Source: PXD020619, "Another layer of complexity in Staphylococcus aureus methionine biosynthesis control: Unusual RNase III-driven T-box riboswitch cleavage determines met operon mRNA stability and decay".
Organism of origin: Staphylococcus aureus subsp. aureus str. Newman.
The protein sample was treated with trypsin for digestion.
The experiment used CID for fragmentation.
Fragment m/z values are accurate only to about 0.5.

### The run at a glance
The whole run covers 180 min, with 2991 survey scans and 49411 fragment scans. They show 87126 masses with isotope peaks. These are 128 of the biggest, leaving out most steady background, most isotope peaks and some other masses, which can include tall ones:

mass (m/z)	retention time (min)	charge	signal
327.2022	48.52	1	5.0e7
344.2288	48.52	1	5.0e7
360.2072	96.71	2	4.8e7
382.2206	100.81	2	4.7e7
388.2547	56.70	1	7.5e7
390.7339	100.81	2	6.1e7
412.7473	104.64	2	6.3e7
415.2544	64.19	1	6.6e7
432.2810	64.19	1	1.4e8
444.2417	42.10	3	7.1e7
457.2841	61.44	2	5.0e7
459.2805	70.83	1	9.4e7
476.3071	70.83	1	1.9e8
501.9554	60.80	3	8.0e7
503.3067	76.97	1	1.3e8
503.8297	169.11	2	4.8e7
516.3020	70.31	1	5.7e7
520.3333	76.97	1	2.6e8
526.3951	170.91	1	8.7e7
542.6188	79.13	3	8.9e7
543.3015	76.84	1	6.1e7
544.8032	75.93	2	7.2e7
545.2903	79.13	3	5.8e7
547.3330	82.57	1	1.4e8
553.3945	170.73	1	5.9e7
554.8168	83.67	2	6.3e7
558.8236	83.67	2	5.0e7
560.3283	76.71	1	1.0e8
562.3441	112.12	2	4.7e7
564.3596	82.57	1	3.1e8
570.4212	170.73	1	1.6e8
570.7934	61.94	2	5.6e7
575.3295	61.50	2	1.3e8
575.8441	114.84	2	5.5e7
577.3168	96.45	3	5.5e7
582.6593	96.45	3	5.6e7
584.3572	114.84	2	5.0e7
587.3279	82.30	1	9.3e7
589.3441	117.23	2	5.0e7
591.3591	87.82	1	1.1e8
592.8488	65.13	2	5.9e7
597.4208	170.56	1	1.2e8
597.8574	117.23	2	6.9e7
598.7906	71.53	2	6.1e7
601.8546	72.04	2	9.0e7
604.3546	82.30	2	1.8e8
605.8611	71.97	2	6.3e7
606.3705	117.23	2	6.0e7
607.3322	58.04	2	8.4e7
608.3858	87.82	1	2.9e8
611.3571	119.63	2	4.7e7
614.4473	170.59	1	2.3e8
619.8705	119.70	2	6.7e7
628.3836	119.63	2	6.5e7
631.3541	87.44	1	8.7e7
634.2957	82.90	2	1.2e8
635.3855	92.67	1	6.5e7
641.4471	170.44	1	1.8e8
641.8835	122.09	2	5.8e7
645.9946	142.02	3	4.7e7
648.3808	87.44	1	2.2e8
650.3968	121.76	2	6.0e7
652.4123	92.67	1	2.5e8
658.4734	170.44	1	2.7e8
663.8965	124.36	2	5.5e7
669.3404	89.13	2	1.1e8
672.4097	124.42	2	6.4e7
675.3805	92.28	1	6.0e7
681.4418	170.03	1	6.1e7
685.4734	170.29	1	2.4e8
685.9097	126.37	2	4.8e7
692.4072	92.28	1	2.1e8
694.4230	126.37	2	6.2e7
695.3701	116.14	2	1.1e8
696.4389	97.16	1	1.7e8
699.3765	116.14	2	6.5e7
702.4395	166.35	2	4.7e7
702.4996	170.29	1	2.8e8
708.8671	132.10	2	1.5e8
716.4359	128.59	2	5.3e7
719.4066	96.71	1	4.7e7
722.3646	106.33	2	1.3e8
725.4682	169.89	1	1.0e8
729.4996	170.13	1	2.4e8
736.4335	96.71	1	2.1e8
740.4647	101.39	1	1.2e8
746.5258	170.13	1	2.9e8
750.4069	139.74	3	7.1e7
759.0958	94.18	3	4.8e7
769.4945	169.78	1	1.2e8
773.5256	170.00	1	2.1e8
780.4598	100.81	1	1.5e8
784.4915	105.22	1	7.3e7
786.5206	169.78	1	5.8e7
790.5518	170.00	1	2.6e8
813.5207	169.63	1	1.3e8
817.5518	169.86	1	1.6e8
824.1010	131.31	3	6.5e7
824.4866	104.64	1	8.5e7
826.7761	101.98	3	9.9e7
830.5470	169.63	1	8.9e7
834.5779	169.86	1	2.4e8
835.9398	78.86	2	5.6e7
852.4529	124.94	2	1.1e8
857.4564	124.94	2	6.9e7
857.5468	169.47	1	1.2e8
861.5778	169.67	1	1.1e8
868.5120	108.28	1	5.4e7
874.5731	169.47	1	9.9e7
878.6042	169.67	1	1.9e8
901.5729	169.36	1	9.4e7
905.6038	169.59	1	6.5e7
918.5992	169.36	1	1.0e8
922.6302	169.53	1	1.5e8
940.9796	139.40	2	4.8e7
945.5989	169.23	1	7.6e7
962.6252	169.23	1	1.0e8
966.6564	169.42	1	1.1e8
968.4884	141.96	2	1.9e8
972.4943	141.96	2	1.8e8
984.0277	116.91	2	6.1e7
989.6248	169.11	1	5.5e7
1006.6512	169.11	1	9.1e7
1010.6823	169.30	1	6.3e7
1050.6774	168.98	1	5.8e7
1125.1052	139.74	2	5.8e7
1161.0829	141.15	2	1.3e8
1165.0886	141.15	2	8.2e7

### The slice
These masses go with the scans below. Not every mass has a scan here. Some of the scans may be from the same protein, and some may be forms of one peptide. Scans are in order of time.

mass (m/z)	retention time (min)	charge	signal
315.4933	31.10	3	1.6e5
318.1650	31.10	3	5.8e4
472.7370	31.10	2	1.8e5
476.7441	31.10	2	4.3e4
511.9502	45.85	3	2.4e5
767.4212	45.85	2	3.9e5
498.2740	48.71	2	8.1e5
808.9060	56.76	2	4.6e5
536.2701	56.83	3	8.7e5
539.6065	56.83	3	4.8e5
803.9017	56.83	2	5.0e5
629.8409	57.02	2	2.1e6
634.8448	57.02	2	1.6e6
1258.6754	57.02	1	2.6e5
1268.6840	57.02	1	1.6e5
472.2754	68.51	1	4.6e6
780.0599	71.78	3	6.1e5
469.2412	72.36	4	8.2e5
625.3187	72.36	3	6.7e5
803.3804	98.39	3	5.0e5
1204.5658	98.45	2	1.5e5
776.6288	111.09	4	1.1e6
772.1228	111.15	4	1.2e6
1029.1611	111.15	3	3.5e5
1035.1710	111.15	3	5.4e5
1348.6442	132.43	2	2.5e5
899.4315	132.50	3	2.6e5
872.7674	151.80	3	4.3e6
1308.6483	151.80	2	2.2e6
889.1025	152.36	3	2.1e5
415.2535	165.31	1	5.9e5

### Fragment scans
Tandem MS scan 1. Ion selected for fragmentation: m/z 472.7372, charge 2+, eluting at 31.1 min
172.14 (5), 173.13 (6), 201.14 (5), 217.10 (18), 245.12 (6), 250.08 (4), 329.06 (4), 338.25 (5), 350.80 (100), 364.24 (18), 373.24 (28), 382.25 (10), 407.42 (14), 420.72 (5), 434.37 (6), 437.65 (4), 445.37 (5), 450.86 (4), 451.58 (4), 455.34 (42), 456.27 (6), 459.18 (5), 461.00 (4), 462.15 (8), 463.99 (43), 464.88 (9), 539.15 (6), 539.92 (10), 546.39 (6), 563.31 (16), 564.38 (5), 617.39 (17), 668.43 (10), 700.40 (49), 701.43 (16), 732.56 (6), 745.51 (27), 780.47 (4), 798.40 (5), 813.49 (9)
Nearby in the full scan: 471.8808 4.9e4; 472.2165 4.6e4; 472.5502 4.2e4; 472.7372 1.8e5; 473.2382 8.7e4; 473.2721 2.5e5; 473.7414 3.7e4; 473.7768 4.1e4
Putative peptide: MLHETWK
Match confidence: 99%
Protein: Uncharacterized protein (NWMN_1323, A0A0H3K8I5)
Fragment ions:
172.14 5 ?
173.13 6 ?
201.14 5 ?
217.10 18 a2
245.12 6 b2
250.08 4 ?
329.06 4 ?
338.25 5 ?
350.80 100 y5++
364.24 18 b3-H2O
373.24 28 ?
382.25 10 b3
407.42 14 y6++
420.72 5 ?
434.37 6 y3
437.65 4 ?
445.37 5 ?
450.86 4 ?
451.58 4 ?
455.34 42 ?
456.27 6 ?
459.18 5 ?
461.00 4 ?
462.15 8 ?
463.99 43 precursor-H2O++
464.88 9 ?
539.15 6 ?
539.92 10 ?
546.39 6 y4-NH3
563.31 16 y4
564.38 5 y4 13C
617.39 17 ?
668.43 10 ?
700.40 49 y5
701.43 16 y5 13C
732.56 6 ?
745.51 27 ?
780.47 4 b6-H2O
798.40 5 b6
813.49 9 y6

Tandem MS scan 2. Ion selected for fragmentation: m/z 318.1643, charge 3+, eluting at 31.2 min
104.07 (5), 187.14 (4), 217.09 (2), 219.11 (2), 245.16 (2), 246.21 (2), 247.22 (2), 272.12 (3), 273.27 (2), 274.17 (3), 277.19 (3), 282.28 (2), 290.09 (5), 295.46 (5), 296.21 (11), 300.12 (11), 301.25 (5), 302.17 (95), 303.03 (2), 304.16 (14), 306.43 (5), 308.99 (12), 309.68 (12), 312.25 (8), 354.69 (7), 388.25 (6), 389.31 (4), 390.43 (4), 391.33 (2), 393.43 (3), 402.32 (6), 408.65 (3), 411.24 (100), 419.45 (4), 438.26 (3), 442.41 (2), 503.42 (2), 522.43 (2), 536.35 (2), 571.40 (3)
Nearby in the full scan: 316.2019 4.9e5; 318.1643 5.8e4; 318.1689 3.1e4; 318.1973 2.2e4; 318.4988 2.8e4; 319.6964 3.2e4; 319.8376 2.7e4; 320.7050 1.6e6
Against scan 1, this peptide measures about 8.01 Da heavier. Shifted by that mass, divided by the ion's charge: scan 1's y4 to 571.40, y5++ to 354.69, y6++ to 411.24.
Putative peptide: MLHETWK[Label:13C(6)15N(2)]
Match confidence: 90%
Protein: Uncharacterized protein (NWMN_1323, A0A0H3K8I5)
Fragment ions:
104.07 5 ?
187.14 4 ?
217.09 2 a2
219.11 2 ?
245.16 2 ?
246.21 2 ?
247.22 2 ?
272.12 3 ?
273.27 2 ?
274.17 3 ?
277.19 3 ?
282.28 2 ?
290.09 5 ?
295.46 5 ?
296.21 11 ?
300.12 11 ?
301.25 5 ?
302.17 95 ?
303.03 2 ?
304.16 14 ?
306.43 5 ?
308.99 12 ?
309.68 12 ?
312.25 8 ?
354.69 7 y5++
388.25 6 ?
389.31 4 ?
390.43 4 ?
391.33 2 ?
393.43 3 ?
402.32 6 ?
408.65 3 ?
411.24 100 y6++
419.45 4 ?
438.26 3 ?
442.41 2 ?
503.42 2 ?
522.43 2 ?
536.35 2 ?
571.40 3 y4

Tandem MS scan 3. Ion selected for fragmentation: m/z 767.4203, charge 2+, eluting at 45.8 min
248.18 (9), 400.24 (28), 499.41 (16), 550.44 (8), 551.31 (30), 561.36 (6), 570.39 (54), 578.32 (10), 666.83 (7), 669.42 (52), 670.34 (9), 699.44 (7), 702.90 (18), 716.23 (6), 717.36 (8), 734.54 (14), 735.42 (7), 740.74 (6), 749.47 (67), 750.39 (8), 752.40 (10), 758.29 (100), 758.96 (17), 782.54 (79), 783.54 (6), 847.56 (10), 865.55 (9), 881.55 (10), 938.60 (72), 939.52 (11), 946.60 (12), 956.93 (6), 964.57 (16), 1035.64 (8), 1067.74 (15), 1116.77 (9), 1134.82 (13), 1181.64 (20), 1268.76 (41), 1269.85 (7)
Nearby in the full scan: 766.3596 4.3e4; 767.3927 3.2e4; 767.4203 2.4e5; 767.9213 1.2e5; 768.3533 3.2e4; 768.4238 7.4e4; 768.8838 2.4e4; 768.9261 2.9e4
Putative peptide: EK[Label:13C(6)15N(2)]SNEGVIVAVGTGR[Label:13C(6)15N(4)]
Match confidence: 99%
Protein: Co-chaperonin GroES (groES, A6QIM8)
Fragment ions:
248.18 9 b2-H2O
400.24 28 y4
499.41 16 y5
550.44 8 ?
551.31 30 ?
561.36 6 ?
570.39 54 y6
578.32 10 b5-H2O
666.83 7 ?
669.42 52 y7
670.34 9 y7 13C
699.44 7 ?
702.90 18 y14++
716.23 6 ?
717.36 8 ?
734.54 14 b7-H2O
735.42 7 ?
740.74 6 ?
749.47 67 ?
750.39 8 ?
752.40 10 b7
758.29 100 precursor-H2O++
758.96 17 ?
782.54 79 y8
783.54 6 y8 13C
847.56 10 b8-H2O
865.55 9 b8
881.55 10 y9
938.60 72 y10
939.52 11 y10 13C
946.60 12 b9-H2O
956.93 6 ?
964.57 16 b9
1035.64 8 b10
1067.74 15 y11
1116.77 9 b11-H2O
1134.82 13 b11
1181.64 20 y12
1268.76 41 y13
1269.85 7 y13 13C

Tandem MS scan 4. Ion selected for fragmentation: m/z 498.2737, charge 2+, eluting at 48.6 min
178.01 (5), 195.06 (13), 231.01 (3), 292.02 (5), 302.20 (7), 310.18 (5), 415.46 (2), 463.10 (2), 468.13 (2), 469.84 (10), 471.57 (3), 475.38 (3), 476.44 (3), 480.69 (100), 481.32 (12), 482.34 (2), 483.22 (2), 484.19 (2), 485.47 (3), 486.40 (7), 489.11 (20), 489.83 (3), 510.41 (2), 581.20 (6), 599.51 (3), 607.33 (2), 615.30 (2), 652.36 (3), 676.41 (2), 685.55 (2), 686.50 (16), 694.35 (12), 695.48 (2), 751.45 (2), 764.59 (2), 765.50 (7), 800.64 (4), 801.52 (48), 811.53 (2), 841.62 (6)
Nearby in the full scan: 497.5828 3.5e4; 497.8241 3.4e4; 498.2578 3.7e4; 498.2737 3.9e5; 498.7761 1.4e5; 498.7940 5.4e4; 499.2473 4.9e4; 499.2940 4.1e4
Putative peptide: GHDSIAIFK[Label:13C(6)15N(2)]
Match confidence: 99%
Protein: Uncharacterized protein SAV1921 (SAV1921, Q99SW6)
Fragment ions:
178.01 5 ?
195.06 13 b2
231.01 3 ?
292.02 5 b3-H2O
302.20 7 y2
310.18 5 b3
415.46 2 ?
463.10 2 ?
468.13 2 ?
469.84 10 y8++
471.57 3 ?
475.38 3 ?
476.44 3 ?
480.69 100 ?
481.32 12 ?
482.34 2 ?
483.22 2 ?
484.19 2 ?
485.47 3 ?
486.40 7 y4
489.11 20 precursor-H2O++
489.83 3 ?
510.41 2 ?
581.20 6 b6
599.51 3 y5
607.33 2 ?
615.30 2 ?
652.36 3 ?
676.41 2 b7-H2O
685.55 2 ?
686.50 16 y6
694.35 12 b7
695.48 2 b7 13C
751.45 2 ?
764.59 2 ?
765.50 7 ?
800.64 4 ?
801.52 48 y7
811.53 2 ?
841.62 6 b8

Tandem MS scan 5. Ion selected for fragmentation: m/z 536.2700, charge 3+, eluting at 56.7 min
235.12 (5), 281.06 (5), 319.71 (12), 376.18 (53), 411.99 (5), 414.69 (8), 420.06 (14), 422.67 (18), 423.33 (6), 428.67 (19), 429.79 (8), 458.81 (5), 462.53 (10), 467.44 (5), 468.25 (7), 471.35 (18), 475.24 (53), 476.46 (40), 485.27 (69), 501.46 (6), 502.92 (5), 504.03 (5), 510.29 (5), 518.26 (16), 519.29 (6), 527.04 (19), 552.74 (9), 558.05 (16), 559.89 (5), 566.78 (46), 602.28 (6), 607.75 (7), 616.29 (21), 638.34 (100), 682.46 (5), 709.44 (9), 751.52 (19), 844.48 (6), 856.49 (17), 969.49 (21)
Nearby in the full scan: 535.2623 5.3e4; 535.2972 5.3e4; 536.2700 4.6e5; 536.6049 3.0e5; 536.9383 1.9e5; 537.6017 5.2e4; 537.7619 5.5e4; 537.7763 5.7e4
Putative peptide: LSHDQQFLYVSNR
Match confidence: 90%
Protein: Uncharacterized protein SAV1921 (SAV1921, Q99SW6)
Fragment ions:
235.12 5 ?
281.06 5 ?
319.71 12 y5++
376.18 53 y3
411.99 5 ?
414.69 8 ?
420.06 14 ?
422.67 18 ?
423.33 6 ?
428.67 19 b7++
429.79 8 ?
458.81 5 ?
462.53 10 ?
467.44 5 ?
468.25 7 ?
471.35 18 ?
475.24 53 y4
476.46 40 ?
485.27 69 b8++
501.46 6 ?
502.92 5 ?
504.03 5 ?
510.29 5 ?
518.26 16 ?
519.29 6 ?
527.04 19 ?
552.74 9 ?
558.05 16 b9-H2O++
559.89 5 ?
566.78 46 b9++
602.28 6 ?
607.75 7 ?
616.29 21 b10++
638.34 100 y5
682.46 5 ?
709.44 9 b6
751.52 19 y6
844.48 6 ?
856.49 17 b7
969.49 21 b8

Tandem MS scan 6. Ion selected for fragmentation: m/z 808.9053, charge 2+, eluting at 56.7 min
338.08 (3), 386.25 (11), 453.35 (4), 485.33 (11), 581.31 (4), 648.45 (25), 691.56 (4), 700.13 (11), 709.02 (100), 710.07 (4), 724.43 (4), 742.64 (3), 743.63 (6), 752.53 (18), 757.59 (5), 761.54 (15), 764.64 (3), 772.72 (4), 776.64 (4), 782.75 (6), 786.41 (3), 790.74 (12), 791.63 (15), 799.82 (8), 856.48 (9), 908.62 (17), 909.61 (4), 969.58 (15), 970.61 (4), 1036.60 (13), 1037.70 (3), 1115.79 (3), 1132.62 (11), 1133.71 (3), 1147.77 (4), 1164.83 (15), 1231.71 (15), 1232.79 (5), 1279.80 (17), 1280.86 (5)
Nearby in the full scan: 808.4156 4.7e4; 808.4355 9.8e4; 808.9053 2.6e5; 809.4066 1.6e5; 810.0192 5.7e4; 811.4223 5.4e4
Relative to scan 5, the neutral mass is about 10.01 Da heavier. Recurring here: that scan's b7 and b8. Moved by the same mass: that scan's y3 to 386.25, y4 to 485.33, y5 to 648.45, y6 to 761.54.
Putative peptide: LSHDQQFLYVSNR[Label:13C(6)15N(4)]
Match confidence: 99%
Protein: Uncharacterized protein SAV1921 (SAV1921, Q99SW6)
Fragment ions:
338.08 3 ?
386.25 11 y3
453.35 4 b4
485.33 11 y4
581.31 4 b5
648.45 25 y5
691.56 4 ?
700.13 11 y11-H2O++
709.02 100 y11++
710.07 4 ?
724.43 4 ?
742.64 3 ?
743.63 6 ?
752.53 18 y12++
757.59 5 ?
761.54 15 y6
764.64 3 ?
772.72 4 ?
776.64 4 ?
782.75 6 ?
786.41 3 ?
790.74 12 ?
791.63 15 ?
799.82 8 precursor-H2O++
856.48 9 b7
908.62 17 y7
909.61 4 y7 13C
969.58 15 b8
970.61 4 b8 13C
1036.60 13 y8
1037.70 3 y8 13C
1115.79 3 ?
1132.62 11 b9
1133.71 3 b9 13C
1147.77 4 y9-NH3
1164.83 15 y9
1231.71 15 b10
1232.79 5 b10 13C
1279.80 17 y10
1280.86 5 y10 13C

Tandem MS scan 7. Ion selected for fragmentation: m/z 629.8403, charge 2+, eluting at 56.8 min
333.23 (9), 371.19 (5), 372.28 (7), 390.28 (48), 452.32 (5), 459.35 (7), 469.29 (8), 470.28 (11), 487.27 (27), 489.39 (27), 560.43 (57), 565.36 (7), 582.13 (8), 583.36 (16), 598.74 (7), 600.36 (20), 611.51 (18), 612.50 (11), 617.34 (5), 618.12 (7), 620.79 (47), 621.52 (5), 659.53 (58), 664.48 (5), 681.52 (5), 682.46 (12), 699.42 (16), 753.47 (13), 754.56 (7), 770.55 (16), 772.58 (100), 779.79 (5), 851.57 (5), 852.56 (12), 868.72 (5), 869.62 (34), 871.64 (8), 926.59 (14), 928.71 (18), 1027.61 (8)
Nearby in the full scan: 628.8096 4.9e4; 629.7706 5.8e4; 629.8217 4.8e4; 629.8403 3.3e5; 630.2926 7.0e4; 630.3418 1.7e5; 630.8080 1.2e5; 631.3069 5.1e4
Putative peptide: SNEGVIVAVGTGR
Match confidence: 99%
Protein: Co-chaperonin GroES (groES, A6QIM8)
Fragment ions:
333.23 9 y3
371.19 5 b4-NH3
372.28 7 y4-H2O
390.28 48 y4
452.32 5 ?
459.35 7 a5
469.29 8 b5-H2O
470.28 11 b5-NH3
487.27 27 b5
489.39 27 y5
560.43 57 y6
565.36 7 ?
582.13 8 ?
583.36 16 b6-NH3
598.74 7 ?
600.36 20 b6
611.51 18 ?
612.50 11 ?
617.34 5 ?
618.12 7 ?
620.79 47 precursor-H2O++
621.52 5 ?
659.53 58 y7
664.48 5 ?
681.52 5 b7-H2O
682.46 12 b7-NH3
699.42 16 b7
753.47 13 b8-NH3
754.56 7 ?
770.55 16 b8
772.58 100 y8
779.79 5 ?
851.57 5 b9-H2O
852.56 12 b9-NH3
868.72 5 ?
869.62 34 b9
871.64 8 y9
926.59 14 b10
928.71 18 y10
1027.61 8 b11

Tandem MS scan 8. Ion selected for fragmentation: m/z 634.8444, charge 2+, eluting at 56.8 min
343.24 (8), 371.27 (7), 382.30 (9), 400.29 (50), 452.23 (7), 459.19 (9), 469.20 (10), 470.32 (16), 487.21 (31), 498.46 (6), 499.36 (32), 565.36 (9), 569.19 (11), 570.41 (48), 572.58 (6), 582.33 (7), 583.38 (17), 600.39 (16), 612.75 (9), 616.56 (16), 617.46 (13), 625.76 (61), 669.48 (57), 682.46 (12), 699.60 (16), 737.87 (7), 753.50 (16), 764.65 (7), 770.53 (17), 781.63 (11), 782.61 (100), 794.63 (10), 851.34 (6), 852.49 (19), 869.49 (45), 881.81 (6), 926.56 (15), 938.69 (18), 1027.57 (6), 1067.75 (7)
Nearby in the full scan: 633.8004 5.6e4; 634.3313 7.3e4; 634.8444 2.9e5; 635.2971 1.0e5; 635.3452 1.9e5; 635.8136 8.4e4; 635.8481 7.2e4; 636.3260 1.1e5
Compared with scan 7, the neutral mass is about 10.01 Da heavier. The peaks in common include that scan's b5, b6, b8, b9, b10 and b11. Moved by the same mass: scan 7's y3 to 343.24, y4 to 400.29, y5 to 499.36, y6 to 570.41, y7 to 669.48.
Putative peptide: SNEGVIVAVGTGR[Label:13C(6)15N(4)]
Match confidence: 99%
Protein: Co-chaperonin GroES (groES, A6QIM8)
Fragment ions:
343.24 8 y3
371.27 7 b4-NH3
382.30 9 y4-H2O
400.29 50 y4
452.23 7 ?
459.19 9 ?
469.20 10 b5-H2O
470.32 16 b5-NH3
487.21 31 b5
498.46 6 ?
499.36 32 y5
565.36 9 ?
569.19 11 ?
570.41 48 y6
572.58 6 ?
582.33 7 b6-H2O
583.38 17 b6-NH3
600.39 16 b6
612.75 9 ?
616.56 16 ?
617.46 13 ?
625.76 61 precursor-H2O++
669.48 57 y7
682.46 12 b7-NH3
699.60 16 ?
737.87 7 ?
753.50 16 b8-NH3
764.65 7 y8-H2O
770.53 17 b8
781.63 11 ?
782.61 100 y8
794.63 10 ?
851.34 6 ?
852.49 19 b9-NH3
869.49 45 b9
881.81 6 y9
926.56 15 b10
938.69 18 y10
1027.57 6 b11
1067.75 7 ?

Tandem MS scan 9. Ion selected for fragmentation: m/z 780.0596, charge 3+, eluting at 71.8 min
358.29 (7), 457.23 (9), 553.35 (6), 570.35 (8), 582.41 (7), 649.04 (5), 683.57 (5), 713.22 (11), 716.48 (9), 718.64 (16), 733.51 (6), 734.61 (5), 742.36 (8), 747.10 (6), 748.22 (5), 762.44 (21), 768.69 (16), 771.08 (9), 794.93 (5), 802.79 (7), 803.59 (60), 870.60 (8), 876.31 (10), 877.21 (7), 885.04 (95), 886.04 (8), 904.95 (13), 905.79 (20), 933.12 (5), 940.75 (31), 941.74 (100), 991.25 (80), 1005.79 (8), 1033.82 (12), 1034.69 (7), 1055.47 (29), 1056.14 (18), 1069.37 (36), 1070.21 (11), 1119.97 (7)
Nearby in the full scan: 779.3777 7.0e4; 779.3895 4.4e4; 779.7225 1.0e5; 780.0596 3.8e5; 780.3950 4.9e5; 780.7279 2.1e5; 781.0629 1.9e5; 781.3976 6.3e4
Putative peptide: NNEVLYGINK[Label:13C(6)15N(2)]EGEQC[Carbamidomethyl]GVASLK[Label:13C(6)15N(2)]
Match confidence: 99%
Protein: Uncharacterized protein SAV1921 (SAV1921, Q99SW6)
Fragment ions:
358.29 7 b3
457.23 9 b4
553.35 6 b5-NH3
570.35 8 b5
582.41 7 y6
649.04 5 ?
683.57 5 ?
713.22 11 ?
716.48 9 b6-NH3
718.64 16 y13++
733.51 6 b6
734.61 5 ?
742.36 8 y7
747.10 6 ?
748.22 5 ?
762.44 21 a7
768.69 16 ?
771.08 9 ?
794.93 5 ?
802.79 7 ?
803.59 60 y15++
870.60 8 y8
876.31 10 ?
877.21 7 ?
885.04 95 y16++
886.04 8 ?
904.95 13 ?
905.79 20 ?
933.12 5 ?
940.75 31 ?
941.74 100 y17++
991.25 80 y18++
1005.79 8 ?
1033.82 12 ?
1034.69 7 ?
1055.47 29 y19++
1056.14 18 ?
1069.37 36 ?
1070.21 11 ?
1119.97 7 ?

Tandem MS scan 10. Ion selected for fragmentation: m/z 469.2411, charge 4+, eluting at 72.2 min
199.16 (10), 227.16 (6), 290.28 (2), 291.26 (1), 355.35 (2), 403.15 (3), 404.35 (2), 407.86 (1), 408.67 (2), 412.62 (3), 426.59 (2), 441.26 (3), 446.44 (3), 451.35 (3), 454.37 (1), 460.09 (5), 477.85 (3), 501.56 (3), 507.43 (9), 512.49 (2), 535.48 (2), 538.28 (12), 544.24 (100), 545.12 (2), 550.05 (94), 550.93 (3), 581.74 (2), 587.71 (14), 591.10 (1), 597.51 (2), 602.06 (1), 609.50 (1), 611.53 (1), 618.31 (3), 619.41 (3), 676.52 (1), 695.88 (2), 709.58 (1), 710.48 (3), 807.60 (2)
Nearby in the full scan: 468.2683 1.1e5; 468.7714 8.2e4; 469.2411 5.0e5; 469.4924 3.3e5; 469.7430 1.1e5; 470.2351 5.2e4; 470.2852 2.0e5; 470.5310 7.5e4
Putative peptide: LIQELAHDFPTGTHER[Label:13C(6)15N(4)]
Match confidence: 99%
Protein: Uncharacterized protein SAV1921 (SAV1921, Q99SW6)
Fragment ions:
199.16 10 a2
227.16 6 b2
290.28 2 ?
291.26 1 ?
355.35 2 ?
403.15 3 ?
404.35 2 ?
407.86 1 ?
408.67 2 ?
412.62 3 ?
426.59 2 ?
441.26 3 ?
446.44 3 ?
451.35 3 y3
454.37 1 ?
460.09 5 ?
477.85 3 y8++
501.56 3 ?
507.43 9 y13+++
512.49 2 ?
535.48 2 ?
538.28 12 ?
544.24 100 y14-H2O+++
545.12 2 ?
550.05 94 y14+++
550.93 3 ?
581.74 2 ?
587.71 14 y15+++
591.10 1 ?
597.51 2 ?
602.06 1 ?
609.50 1 ?
611.53 1 ?
618.31 3 ?
619.41 3 ?
676.52 1 ?
695.88 2 y12++
709.58 1 ?
710.48 3 y6
807.60 2 ?

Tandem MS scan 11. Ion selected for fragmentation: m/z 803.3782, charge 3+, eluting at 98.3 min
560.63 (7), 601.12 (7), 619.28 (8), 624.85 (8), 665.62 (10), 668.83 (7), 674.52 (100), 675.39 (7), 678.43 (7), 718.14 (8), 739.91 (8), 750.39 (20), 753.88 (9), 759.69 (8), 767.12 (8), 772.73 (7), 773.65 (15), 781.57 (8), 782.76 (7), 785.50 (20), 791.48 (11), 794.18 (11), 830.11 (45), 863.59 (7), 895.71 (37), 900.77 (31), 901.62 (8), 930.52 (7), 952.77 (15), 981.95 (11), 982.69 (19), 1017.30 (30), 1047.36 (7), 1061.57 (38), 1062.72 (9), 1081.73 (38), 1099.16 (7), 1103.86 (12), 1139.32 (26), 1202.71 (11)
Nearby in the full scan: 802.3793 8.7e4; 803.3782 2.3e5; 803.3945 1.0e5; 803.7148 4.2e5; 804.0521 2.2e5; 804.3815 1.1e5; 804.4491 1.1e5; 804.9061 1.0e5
Putative peptide: NAKETEDGQFKVPTIMNEEDL
Match confidence: 99%
Protein: Aspartyl/glutamyl-tRNA(Asn/Gln) amidotransferase subunit C (gatC, A6QIC9)
Fragment ions:
560.63 7 b10++
601.12 7 y5-H2O
619.28 8 y5
624.85 8 b11++
665.62 10 b12-H2O++
668.83 7 ?
674.52 100 b12++
675.39 7 ?
678.43 7 b18+++
718.14 8 ?
739.91 8 ?
750.39 20 y6
753.88 9 ?
759.69 8 ?
767.12 8 ?
772.73 7 ?
773.65 15 b14++ or y13-H2O++
781.57 8 ?
782.76 7 ?
785.50 20 ?
791.48 11 ?
794.18 11 ?
830.11 45 b15++
863.59 7 y7
895.71 37 b16++
900.77 31 ?
901.62 8 ?
930.52 7 ?
952.77 15 b17++
981.95 11 ?
982.69 19 ?
1017.30 30 b18++
1047.36 7 ?
1061.57 38 y9
1062.72 9 y9 13C
1081.73 38 b19++
1099.16 7 ?
1103.86 12 ?
1139.32 26 b20++
1202.71 11 ?

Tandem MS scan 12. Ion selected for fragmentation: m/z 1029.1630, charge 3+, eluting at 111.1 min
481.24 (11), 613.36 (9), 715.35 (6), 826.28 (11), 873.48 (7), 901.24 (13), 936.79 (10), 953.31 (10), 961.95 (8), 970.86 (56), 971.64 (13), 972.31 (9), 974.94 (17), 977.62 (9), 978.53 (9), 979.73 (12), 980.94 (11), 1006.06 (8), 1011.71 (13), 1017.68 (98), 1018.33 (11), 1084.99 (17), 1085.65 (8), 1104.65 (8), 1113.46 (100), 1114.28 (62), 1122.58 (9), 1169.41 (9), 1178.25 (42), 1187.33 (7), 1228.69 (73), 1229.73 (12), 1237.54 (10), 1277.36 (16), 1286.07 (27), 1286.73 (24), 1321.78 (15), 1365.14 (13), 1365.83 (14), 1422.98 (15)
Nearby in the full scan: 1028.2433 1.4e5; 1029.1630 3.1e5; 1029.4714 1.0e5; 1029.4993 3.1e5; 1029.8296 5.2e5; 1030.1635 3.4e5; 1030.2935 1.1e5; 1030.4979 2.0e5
Putative peptide: QNDSADTEGVEPTYHVLDLQNVLREDK
Match confidence: 90%
Protein: Aspartyl/glutamyl-tRNA(Asn/Gln) amidotransferase subunit C (gatC, A6QIC9)
Fragment ions:
481.24 11 ?
613.36 9 b6-H2O
715.35 6 b7-NH3
826.28 11 ?
873.48 7 y7
901.24 13 ?
936.79 10 ?
953.31 10 ?
961.95 8 ?
970.86 56 y16++
971.64 13 ?
972.31 9 ?
974.94 17 ?
977.62 9 b18-H2O++
978.53 9 ?
979.73 12 ?
980.94 11 ?
1006.06 8 ?
1011.71 13 ?
1017.68 98 b10
1018.33 11 ?
1084.99 17 y18++
1085.65 8 ?
1104.65 8 ?
1113.46 100 y19++
1114.28 62 ?
1122.58 9 ?
1169.41 9 ?
1178.25 42 ?
1187.33 7 ?
1228.69 73 ?
1229.73 12 ?
1237.54 10 ?
1277.36 16 ?
1286.07 27 y22++
1286.73 24 ?
1321.78 15 ?
1365.14 13 y24++
1365.83 14 ?
1422.98 15 ?

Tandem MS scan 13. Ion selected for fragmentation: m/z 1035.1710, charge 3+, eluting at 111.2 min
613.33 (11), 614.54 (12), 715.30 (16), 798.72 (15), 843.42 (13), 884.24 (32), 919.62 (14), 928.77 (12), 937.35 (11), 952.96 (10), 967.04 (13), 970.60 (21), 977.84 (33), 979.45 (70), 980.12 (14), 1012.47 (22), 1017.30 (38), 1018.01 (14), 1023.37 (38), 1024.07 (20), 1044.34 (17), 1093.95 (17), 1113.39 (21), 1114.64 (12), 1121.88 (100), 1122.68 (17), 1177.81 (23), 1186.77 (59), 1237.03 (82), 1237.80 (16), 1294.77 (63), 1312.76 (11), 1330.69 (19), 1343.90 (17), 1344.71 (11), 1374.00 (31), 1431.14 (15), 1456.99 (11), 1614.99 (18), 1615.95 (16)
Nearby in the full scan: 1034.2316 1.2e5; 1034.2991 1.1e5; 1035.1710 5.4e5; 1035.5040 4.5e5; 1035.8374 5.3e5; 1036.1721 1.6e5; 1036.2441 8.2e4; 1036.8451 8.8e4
Relative to scan 12, this peptide measures about 18.02 Da heavier. The peaks in common include scan 12's b10. Shifted by that mass, divided by the ion's charge: scan 12's y16++ to 979.45, y18++ to 1093.95, y22++ to 1294.77, y24++ to 1374.00.
Putative peptide: QNDSADTEGVEPTYHVLDLQNVLR[Label:13C(6)15N(4)]EDK[Label:13C(6)15N(2)]
Match confidence: 90%
Protein: Aspartyl/glutamyl-tRNA(Asn/Gln) amidotransferase subunit C (gatC, A6QIC9)
Fragment ions:
613.33 11 ?
614.54 12 ?
715.30 16 b7-NH3
798.72 15 ?
843.42 13 b8-H2O
884.24 32 ?
919.62 14 ?
928.77 12 b17++
937.35 11 ?
952.96 10 ?
967.04 13 ?
970.60 21 y16-H2O++
977.84 33 ?
979.45 70 y16++
980.12 14 ?
1012.47 22 ?
1017.30 38 b10
1018.01 14 ?
1023.37 38 ?
1024.07 20 ?
1044.34 17 y17++
1093.95 17 y18++
1113.39 21 ?
1114.64 12 y9-H2O
1121.88 100 y19++
1122.68 17 ?
1177.81 23 y20-H2O++
1186.77 59 y20++
1237.03 82 y21++
1237.80 16 ?
1294.77 63 y22++
1312.76 11 ?
1330.69 19 ?
1343.90 17 ?
1344.71 11 ?
1374.00 31 y24++
1431.14 15 y25++
1456.99 11 ?
1614.99 18 ?
1615.95 16 ?

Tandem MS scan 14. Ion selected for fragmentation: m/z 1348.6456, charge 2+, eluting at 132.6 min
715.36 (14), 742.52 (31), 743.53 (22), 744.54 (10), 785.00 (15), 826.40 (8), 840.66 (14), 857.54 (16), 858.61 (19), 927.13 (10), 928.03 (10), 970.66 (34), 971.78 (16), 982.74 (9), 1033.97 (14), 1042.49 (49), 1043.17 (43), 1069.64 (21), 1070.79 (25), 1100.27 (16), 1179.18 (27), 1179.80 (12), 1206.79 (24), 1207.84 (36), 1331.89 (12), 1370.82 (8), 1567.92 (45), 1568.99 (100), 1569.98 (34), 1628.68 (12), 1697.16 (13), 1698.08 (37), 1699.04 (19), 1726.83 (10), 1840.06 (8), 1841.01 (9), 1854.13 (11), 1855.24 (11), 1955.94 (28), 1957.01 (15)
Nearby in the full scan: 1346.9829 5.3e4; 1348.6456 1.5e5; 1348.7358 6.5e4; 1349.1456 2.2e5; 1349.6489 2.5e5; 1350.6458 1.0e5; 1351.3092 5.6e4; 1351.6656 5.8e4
Putative peptide: [Gln->pyro-Glu]-QNDSADTEGVEPTYHVLDLQNVLR
Match confidence: 90%
Protein: Aspartyl/glutamyl-tRNA(Asn/Gln) amidotransferase subunit C (gatC, A6QIC9)
Fragment ions:
715.36 14 b7
742.52 31 y6
743.53 22 ?
744.54 10 ?
785.00 15 ?
826.40 8 b8-H2O
840.66 14 ?
857.54 16 y7
858.61 19 ?
927.13 10 y16++
928.03 10 ?
970.66 34 y8
971.78 16 y8 13C
982.74 9 y17-H2O++
1033.97 14 ?
1042.49 49 y18++
1043.17 43 ?
1069.64 21 y9
1070.79 25 ?
1100.27 16 ?
1179.18 27 ?
1179.80 12 ?
1206.79 24 y10
1207.84 36 ?
1331.89 12 ?
1370.82 8 ?
1567.92 45 y13
1568.99 100 ?
1569.98 34 ?
1628.68 12 ?
1697.16 13 y14
1698.08 37 ?
1699.04 19 ?
1726.83 10 b16
1840.06 8 ?
1841.01 9 ?
1854.13 11 ?
1855.24 11 ?
1955.94 28 ?
1957.01 15 ?

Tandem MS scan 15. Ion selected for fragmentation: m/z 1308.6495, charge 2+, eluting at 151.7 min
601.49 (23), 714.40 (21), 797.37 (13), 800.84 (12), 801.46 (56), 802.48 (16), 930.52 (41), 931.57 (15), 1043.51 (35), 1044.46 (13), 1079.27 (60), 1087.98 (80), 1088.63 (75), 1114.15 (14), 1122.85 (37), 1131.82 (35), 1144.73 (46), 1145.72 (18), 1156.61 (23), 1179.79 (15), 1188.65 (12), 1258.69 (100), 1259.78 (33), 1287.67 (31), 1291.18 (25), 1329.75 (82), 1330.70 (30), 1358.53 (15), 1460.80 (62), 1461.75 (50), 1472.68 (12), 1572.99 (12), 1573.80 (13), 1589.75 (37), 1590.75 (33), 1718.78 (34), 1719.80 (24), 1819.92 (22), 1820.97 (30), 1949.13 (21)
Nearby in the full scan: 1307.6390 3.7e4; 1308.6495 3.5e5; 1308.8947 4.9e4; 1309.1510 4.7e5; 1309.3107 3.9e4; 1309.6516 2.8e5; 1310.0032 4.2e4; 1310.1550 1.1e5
Putative peptide: LQISPEETEEMANTLESILDFAK[Label:13C(6)15N(2)]
Match confidence: 99%
Protein: Aspartyl/glutamyl-tRNA(Asn/Gln) amidotransferase subunit C (gatC, A6QIC9)
Fragment ions:
601.49 23 y5
714.40 21 y6
797.37 13 b7
800.84 12 ?
801.46 56 y7
802.48 16 y7 13C
930.52 41 y8
931.57 15 y8 13C
1043.51 35 y9
1044.46 13 y9 13C
1079.27 60 ?
1087.98 80 y19++
1088.63 75 ?
1114.15 14 ?
1122.85 37 ?
1131.82 35 y20++
1144.73 46 y10
1145.72 18 y10 13C
1156.61 23 b10
1179.79 15 ?
1188.65 12 ?
1258.69 100 y11
1259.78 33 y11 13C
1287.67 31 b11
1291.18 25 ?
1329.75 82 y12
1330.70 30 y12 13C
1358.53 15 b12
1460.80 62 y13
1461.75 50 y13 13C
1472.68 12 b13
1572.99 12 ?
1573.80 13 ?
1589.75 37 y14
1590.75 33 y14 13C
1718.78 34 y15
1719.80 24 y15 13C
1819.92 22 y16
1820.97 30 y16 13C
1949.13 21 y17

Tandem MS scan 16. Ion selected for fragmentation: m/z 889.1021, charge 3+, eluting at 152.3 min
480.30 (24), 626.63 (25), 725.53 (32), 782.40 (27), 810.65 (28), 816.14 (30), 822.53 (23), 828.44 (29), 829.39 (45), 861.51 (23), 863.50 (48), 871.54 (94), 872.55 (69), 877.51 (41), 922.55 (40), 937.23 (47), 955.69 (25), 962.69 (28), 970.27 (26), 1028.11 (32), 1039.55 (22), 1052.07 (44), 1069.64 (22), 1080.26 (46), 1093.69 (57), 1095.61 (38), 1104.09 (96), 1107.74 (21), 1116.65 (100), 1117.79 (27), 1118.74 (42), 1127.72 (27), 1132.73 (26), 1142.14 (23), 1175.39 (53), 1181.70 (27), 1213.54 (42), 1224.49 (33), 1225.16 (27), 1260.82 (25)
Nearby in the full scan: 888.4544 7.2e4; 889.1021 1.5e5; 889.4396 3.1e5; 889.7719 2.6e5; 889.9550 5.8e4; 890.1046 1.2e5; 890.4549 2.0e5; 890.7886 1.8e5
Putative peptide: [Carbamidomethyl]-LQISPEETEEMANTLESILDFAK
Match confidence: 40%
Other possibilities: something unlisted, 60%
Protein: Aspartyl/glutamyl-tRNA(Asn/Gln) amidotransferase subunit C (gatC, A6QIC9), if the peptide is right
Fragment ions:
480.30 24 y4
626.63 25 ?
725.53 32 b6
782.40 27 y14-H2O++
810.65 28 ?
816.14 30 b14++
822.53 23 ?
828.44 29 ?
829.39 45 ?
861.51 23 ?
863.50 48 b15-H2O++
871.54 94 ?
872.55 69 ?
877.51 41 ?
922.55 40 y8
937.23 47 b16++
955.69 25 b8
962.69 28 ?
970.27 26 ?
1028.11 32 b18-H2O++
1039.55 22 ?
1052.07 44 ?
1069.64 22 ?
1080.26 46 ?
1093.69 57 b19++
1095.61 38 ?
1104.09 96 ?
1107.74 21 ?
1116.65 100 ?
1117.79 27 ?
1118.74 42 ?
1127.72 27 y20++
1132.73 26 ?
1142.14 23 b20-H2O++
1175.39 53 ?
1181.70 27 ?
1213.54 42 b10
1224.49 33 b21++
1225.16 27 ?
1260.82 25 ?

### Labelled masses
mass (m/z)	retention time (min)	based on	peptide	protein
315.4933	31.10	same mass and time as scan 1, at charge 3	MLHETWK	Uncharacterized protein (A0A0H3K8I5)
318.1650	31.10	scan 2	MLHETWK[Label:13C(6)15N(2)]	Uncharacterized protein (A0A0H3K8I5)
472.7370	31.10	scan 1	MLHETWK	Uncharacterized protein (A0A0H3K8I5)
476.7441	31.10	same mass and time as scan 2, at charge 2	MLHETWK[Label:13C(6)15N(2)]	Uncharacterized protein (A0A0H3K8I5)
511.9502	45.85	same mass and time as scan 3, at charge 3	EK[Label:13C(6)15N(2)]SNEGVIVAVGTGR[Label:13C(6)15N(4)]	groES
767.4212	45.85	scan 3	EK[Label:13C(6)15N(2)]SNEGVIVAVGTGR[Label:13C(6)15N(4)]	groES
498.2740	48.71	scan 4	GHDSIAIFK[Label:13C(6)15N(2)]	SAV1921
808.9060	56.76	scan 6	LSHDQQFLYVSNR[Label:13C(6)15N(4)]	SAV1921
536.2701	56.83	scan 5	LSHDQQFLYVSNR	SAV1921
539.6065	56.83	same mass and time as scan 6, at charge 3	LSHDQQFLYVSNR[Label:13C(6)15N(4)]	SAV1921
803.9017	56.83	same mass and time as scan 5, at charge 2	LSHDQQFLYVSNR	SAV1921
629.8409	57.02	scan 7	SNEGVIVAVGTGR	groES
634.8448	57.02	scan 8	SNEGVIVAVGTGR[Label:13C(6)15N(4)]	groES
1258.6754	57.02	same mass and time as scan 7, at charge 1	SNEGVIVAVGTGR	groES
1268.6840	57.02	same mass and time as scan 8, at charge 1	SNEGVIVAVGTGR[Label:13C(6)15N(4)]	groES
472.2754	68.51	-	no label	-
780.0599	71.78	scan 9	NNEVLYGINK[Label:13C(6)15N(2)]EGEQC[Carbamidomethyl]GVASLK[Label:13C(6)15N(2)]	SAV1921
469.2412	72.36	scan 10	LIQELAHDFPTGTHER[Label:13C(6)15N(4)]	SAV1921
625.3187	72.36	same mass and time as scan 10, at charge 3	LIQELAHDFPTGTHER[Label:13C(6)15N(4)]	SAV1921
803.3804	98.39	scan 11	NAKETEDGQFKVPTIMNEEDL	gatC
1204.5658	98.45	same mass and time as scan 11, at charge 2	NAKETEDGQFKVPTIMNEEDL	gatC
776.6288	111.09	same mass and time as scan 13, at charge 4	QNDSADTEGVEPTYHVLDLQNVLR[Label:13C(6)15N(4)]EDK[Label:13C(6)15N(2)]	gatC
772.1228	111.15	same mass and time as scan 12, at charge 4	QNDSADTEGVEPTYHVLDLQNVLREDK	gatC
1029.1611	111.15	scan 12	QNDSADTEGVEPTYHVLDLQNVLREDK	gatC
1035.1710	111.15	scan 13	QNDSADTEGVEPTYHVLDLQNVLR[Label:13C(6)15N(4)]EDK[Label:13C(6)15N(2)]	gatC
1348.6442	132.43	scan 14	[Gln->pyro-Glu]-QNDSADTEGVEPTYHVLDLQNVLR	gatC
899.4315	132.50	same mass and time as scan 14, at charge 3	[Gln->pyro-Glu]-QNDSADTEGVEPTYHVLDLQNVLR	gatC
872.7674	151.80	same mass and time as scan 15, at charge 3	LQISPEETEEMANTLESILDFAK[Label:13C(6)15N(2)]	gatC
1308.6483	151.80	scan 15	LQISPEETEEMANTLESILDFAK[Label:13C(6)15N(2)]	gatC
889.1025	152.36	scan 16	[Carbamidomethyl]-LQISPEETEEMANTLESILDFAK (only a guess)	gatC, if the peptide is right
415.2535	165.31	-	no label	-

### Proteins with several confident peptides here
- Scans 3, 7 and 8: 2 peptides of Co-chaperonin GroES (groES, A6QIM8). These scans cover residues 32-46 of its 94 residues.
- Scans 4, 5, 6, 9 and 10: 4 peptides of Uncharacterized protein SAV1921 (SAV1921, Q99SW6). These scans cover residues 47-67, 125-140 and 248-269 of its 342 residues.
- Scans 11, 12, 13, 14 and 15: 4 peptides of Aspartyl/glutamyl-tRNA(Asn/Gln) amidotransferase subunit C (gatC, A6QIC9). These scans cover residues 18-67 and 80-100 of its 100 residues. Scan 16 may belong here too.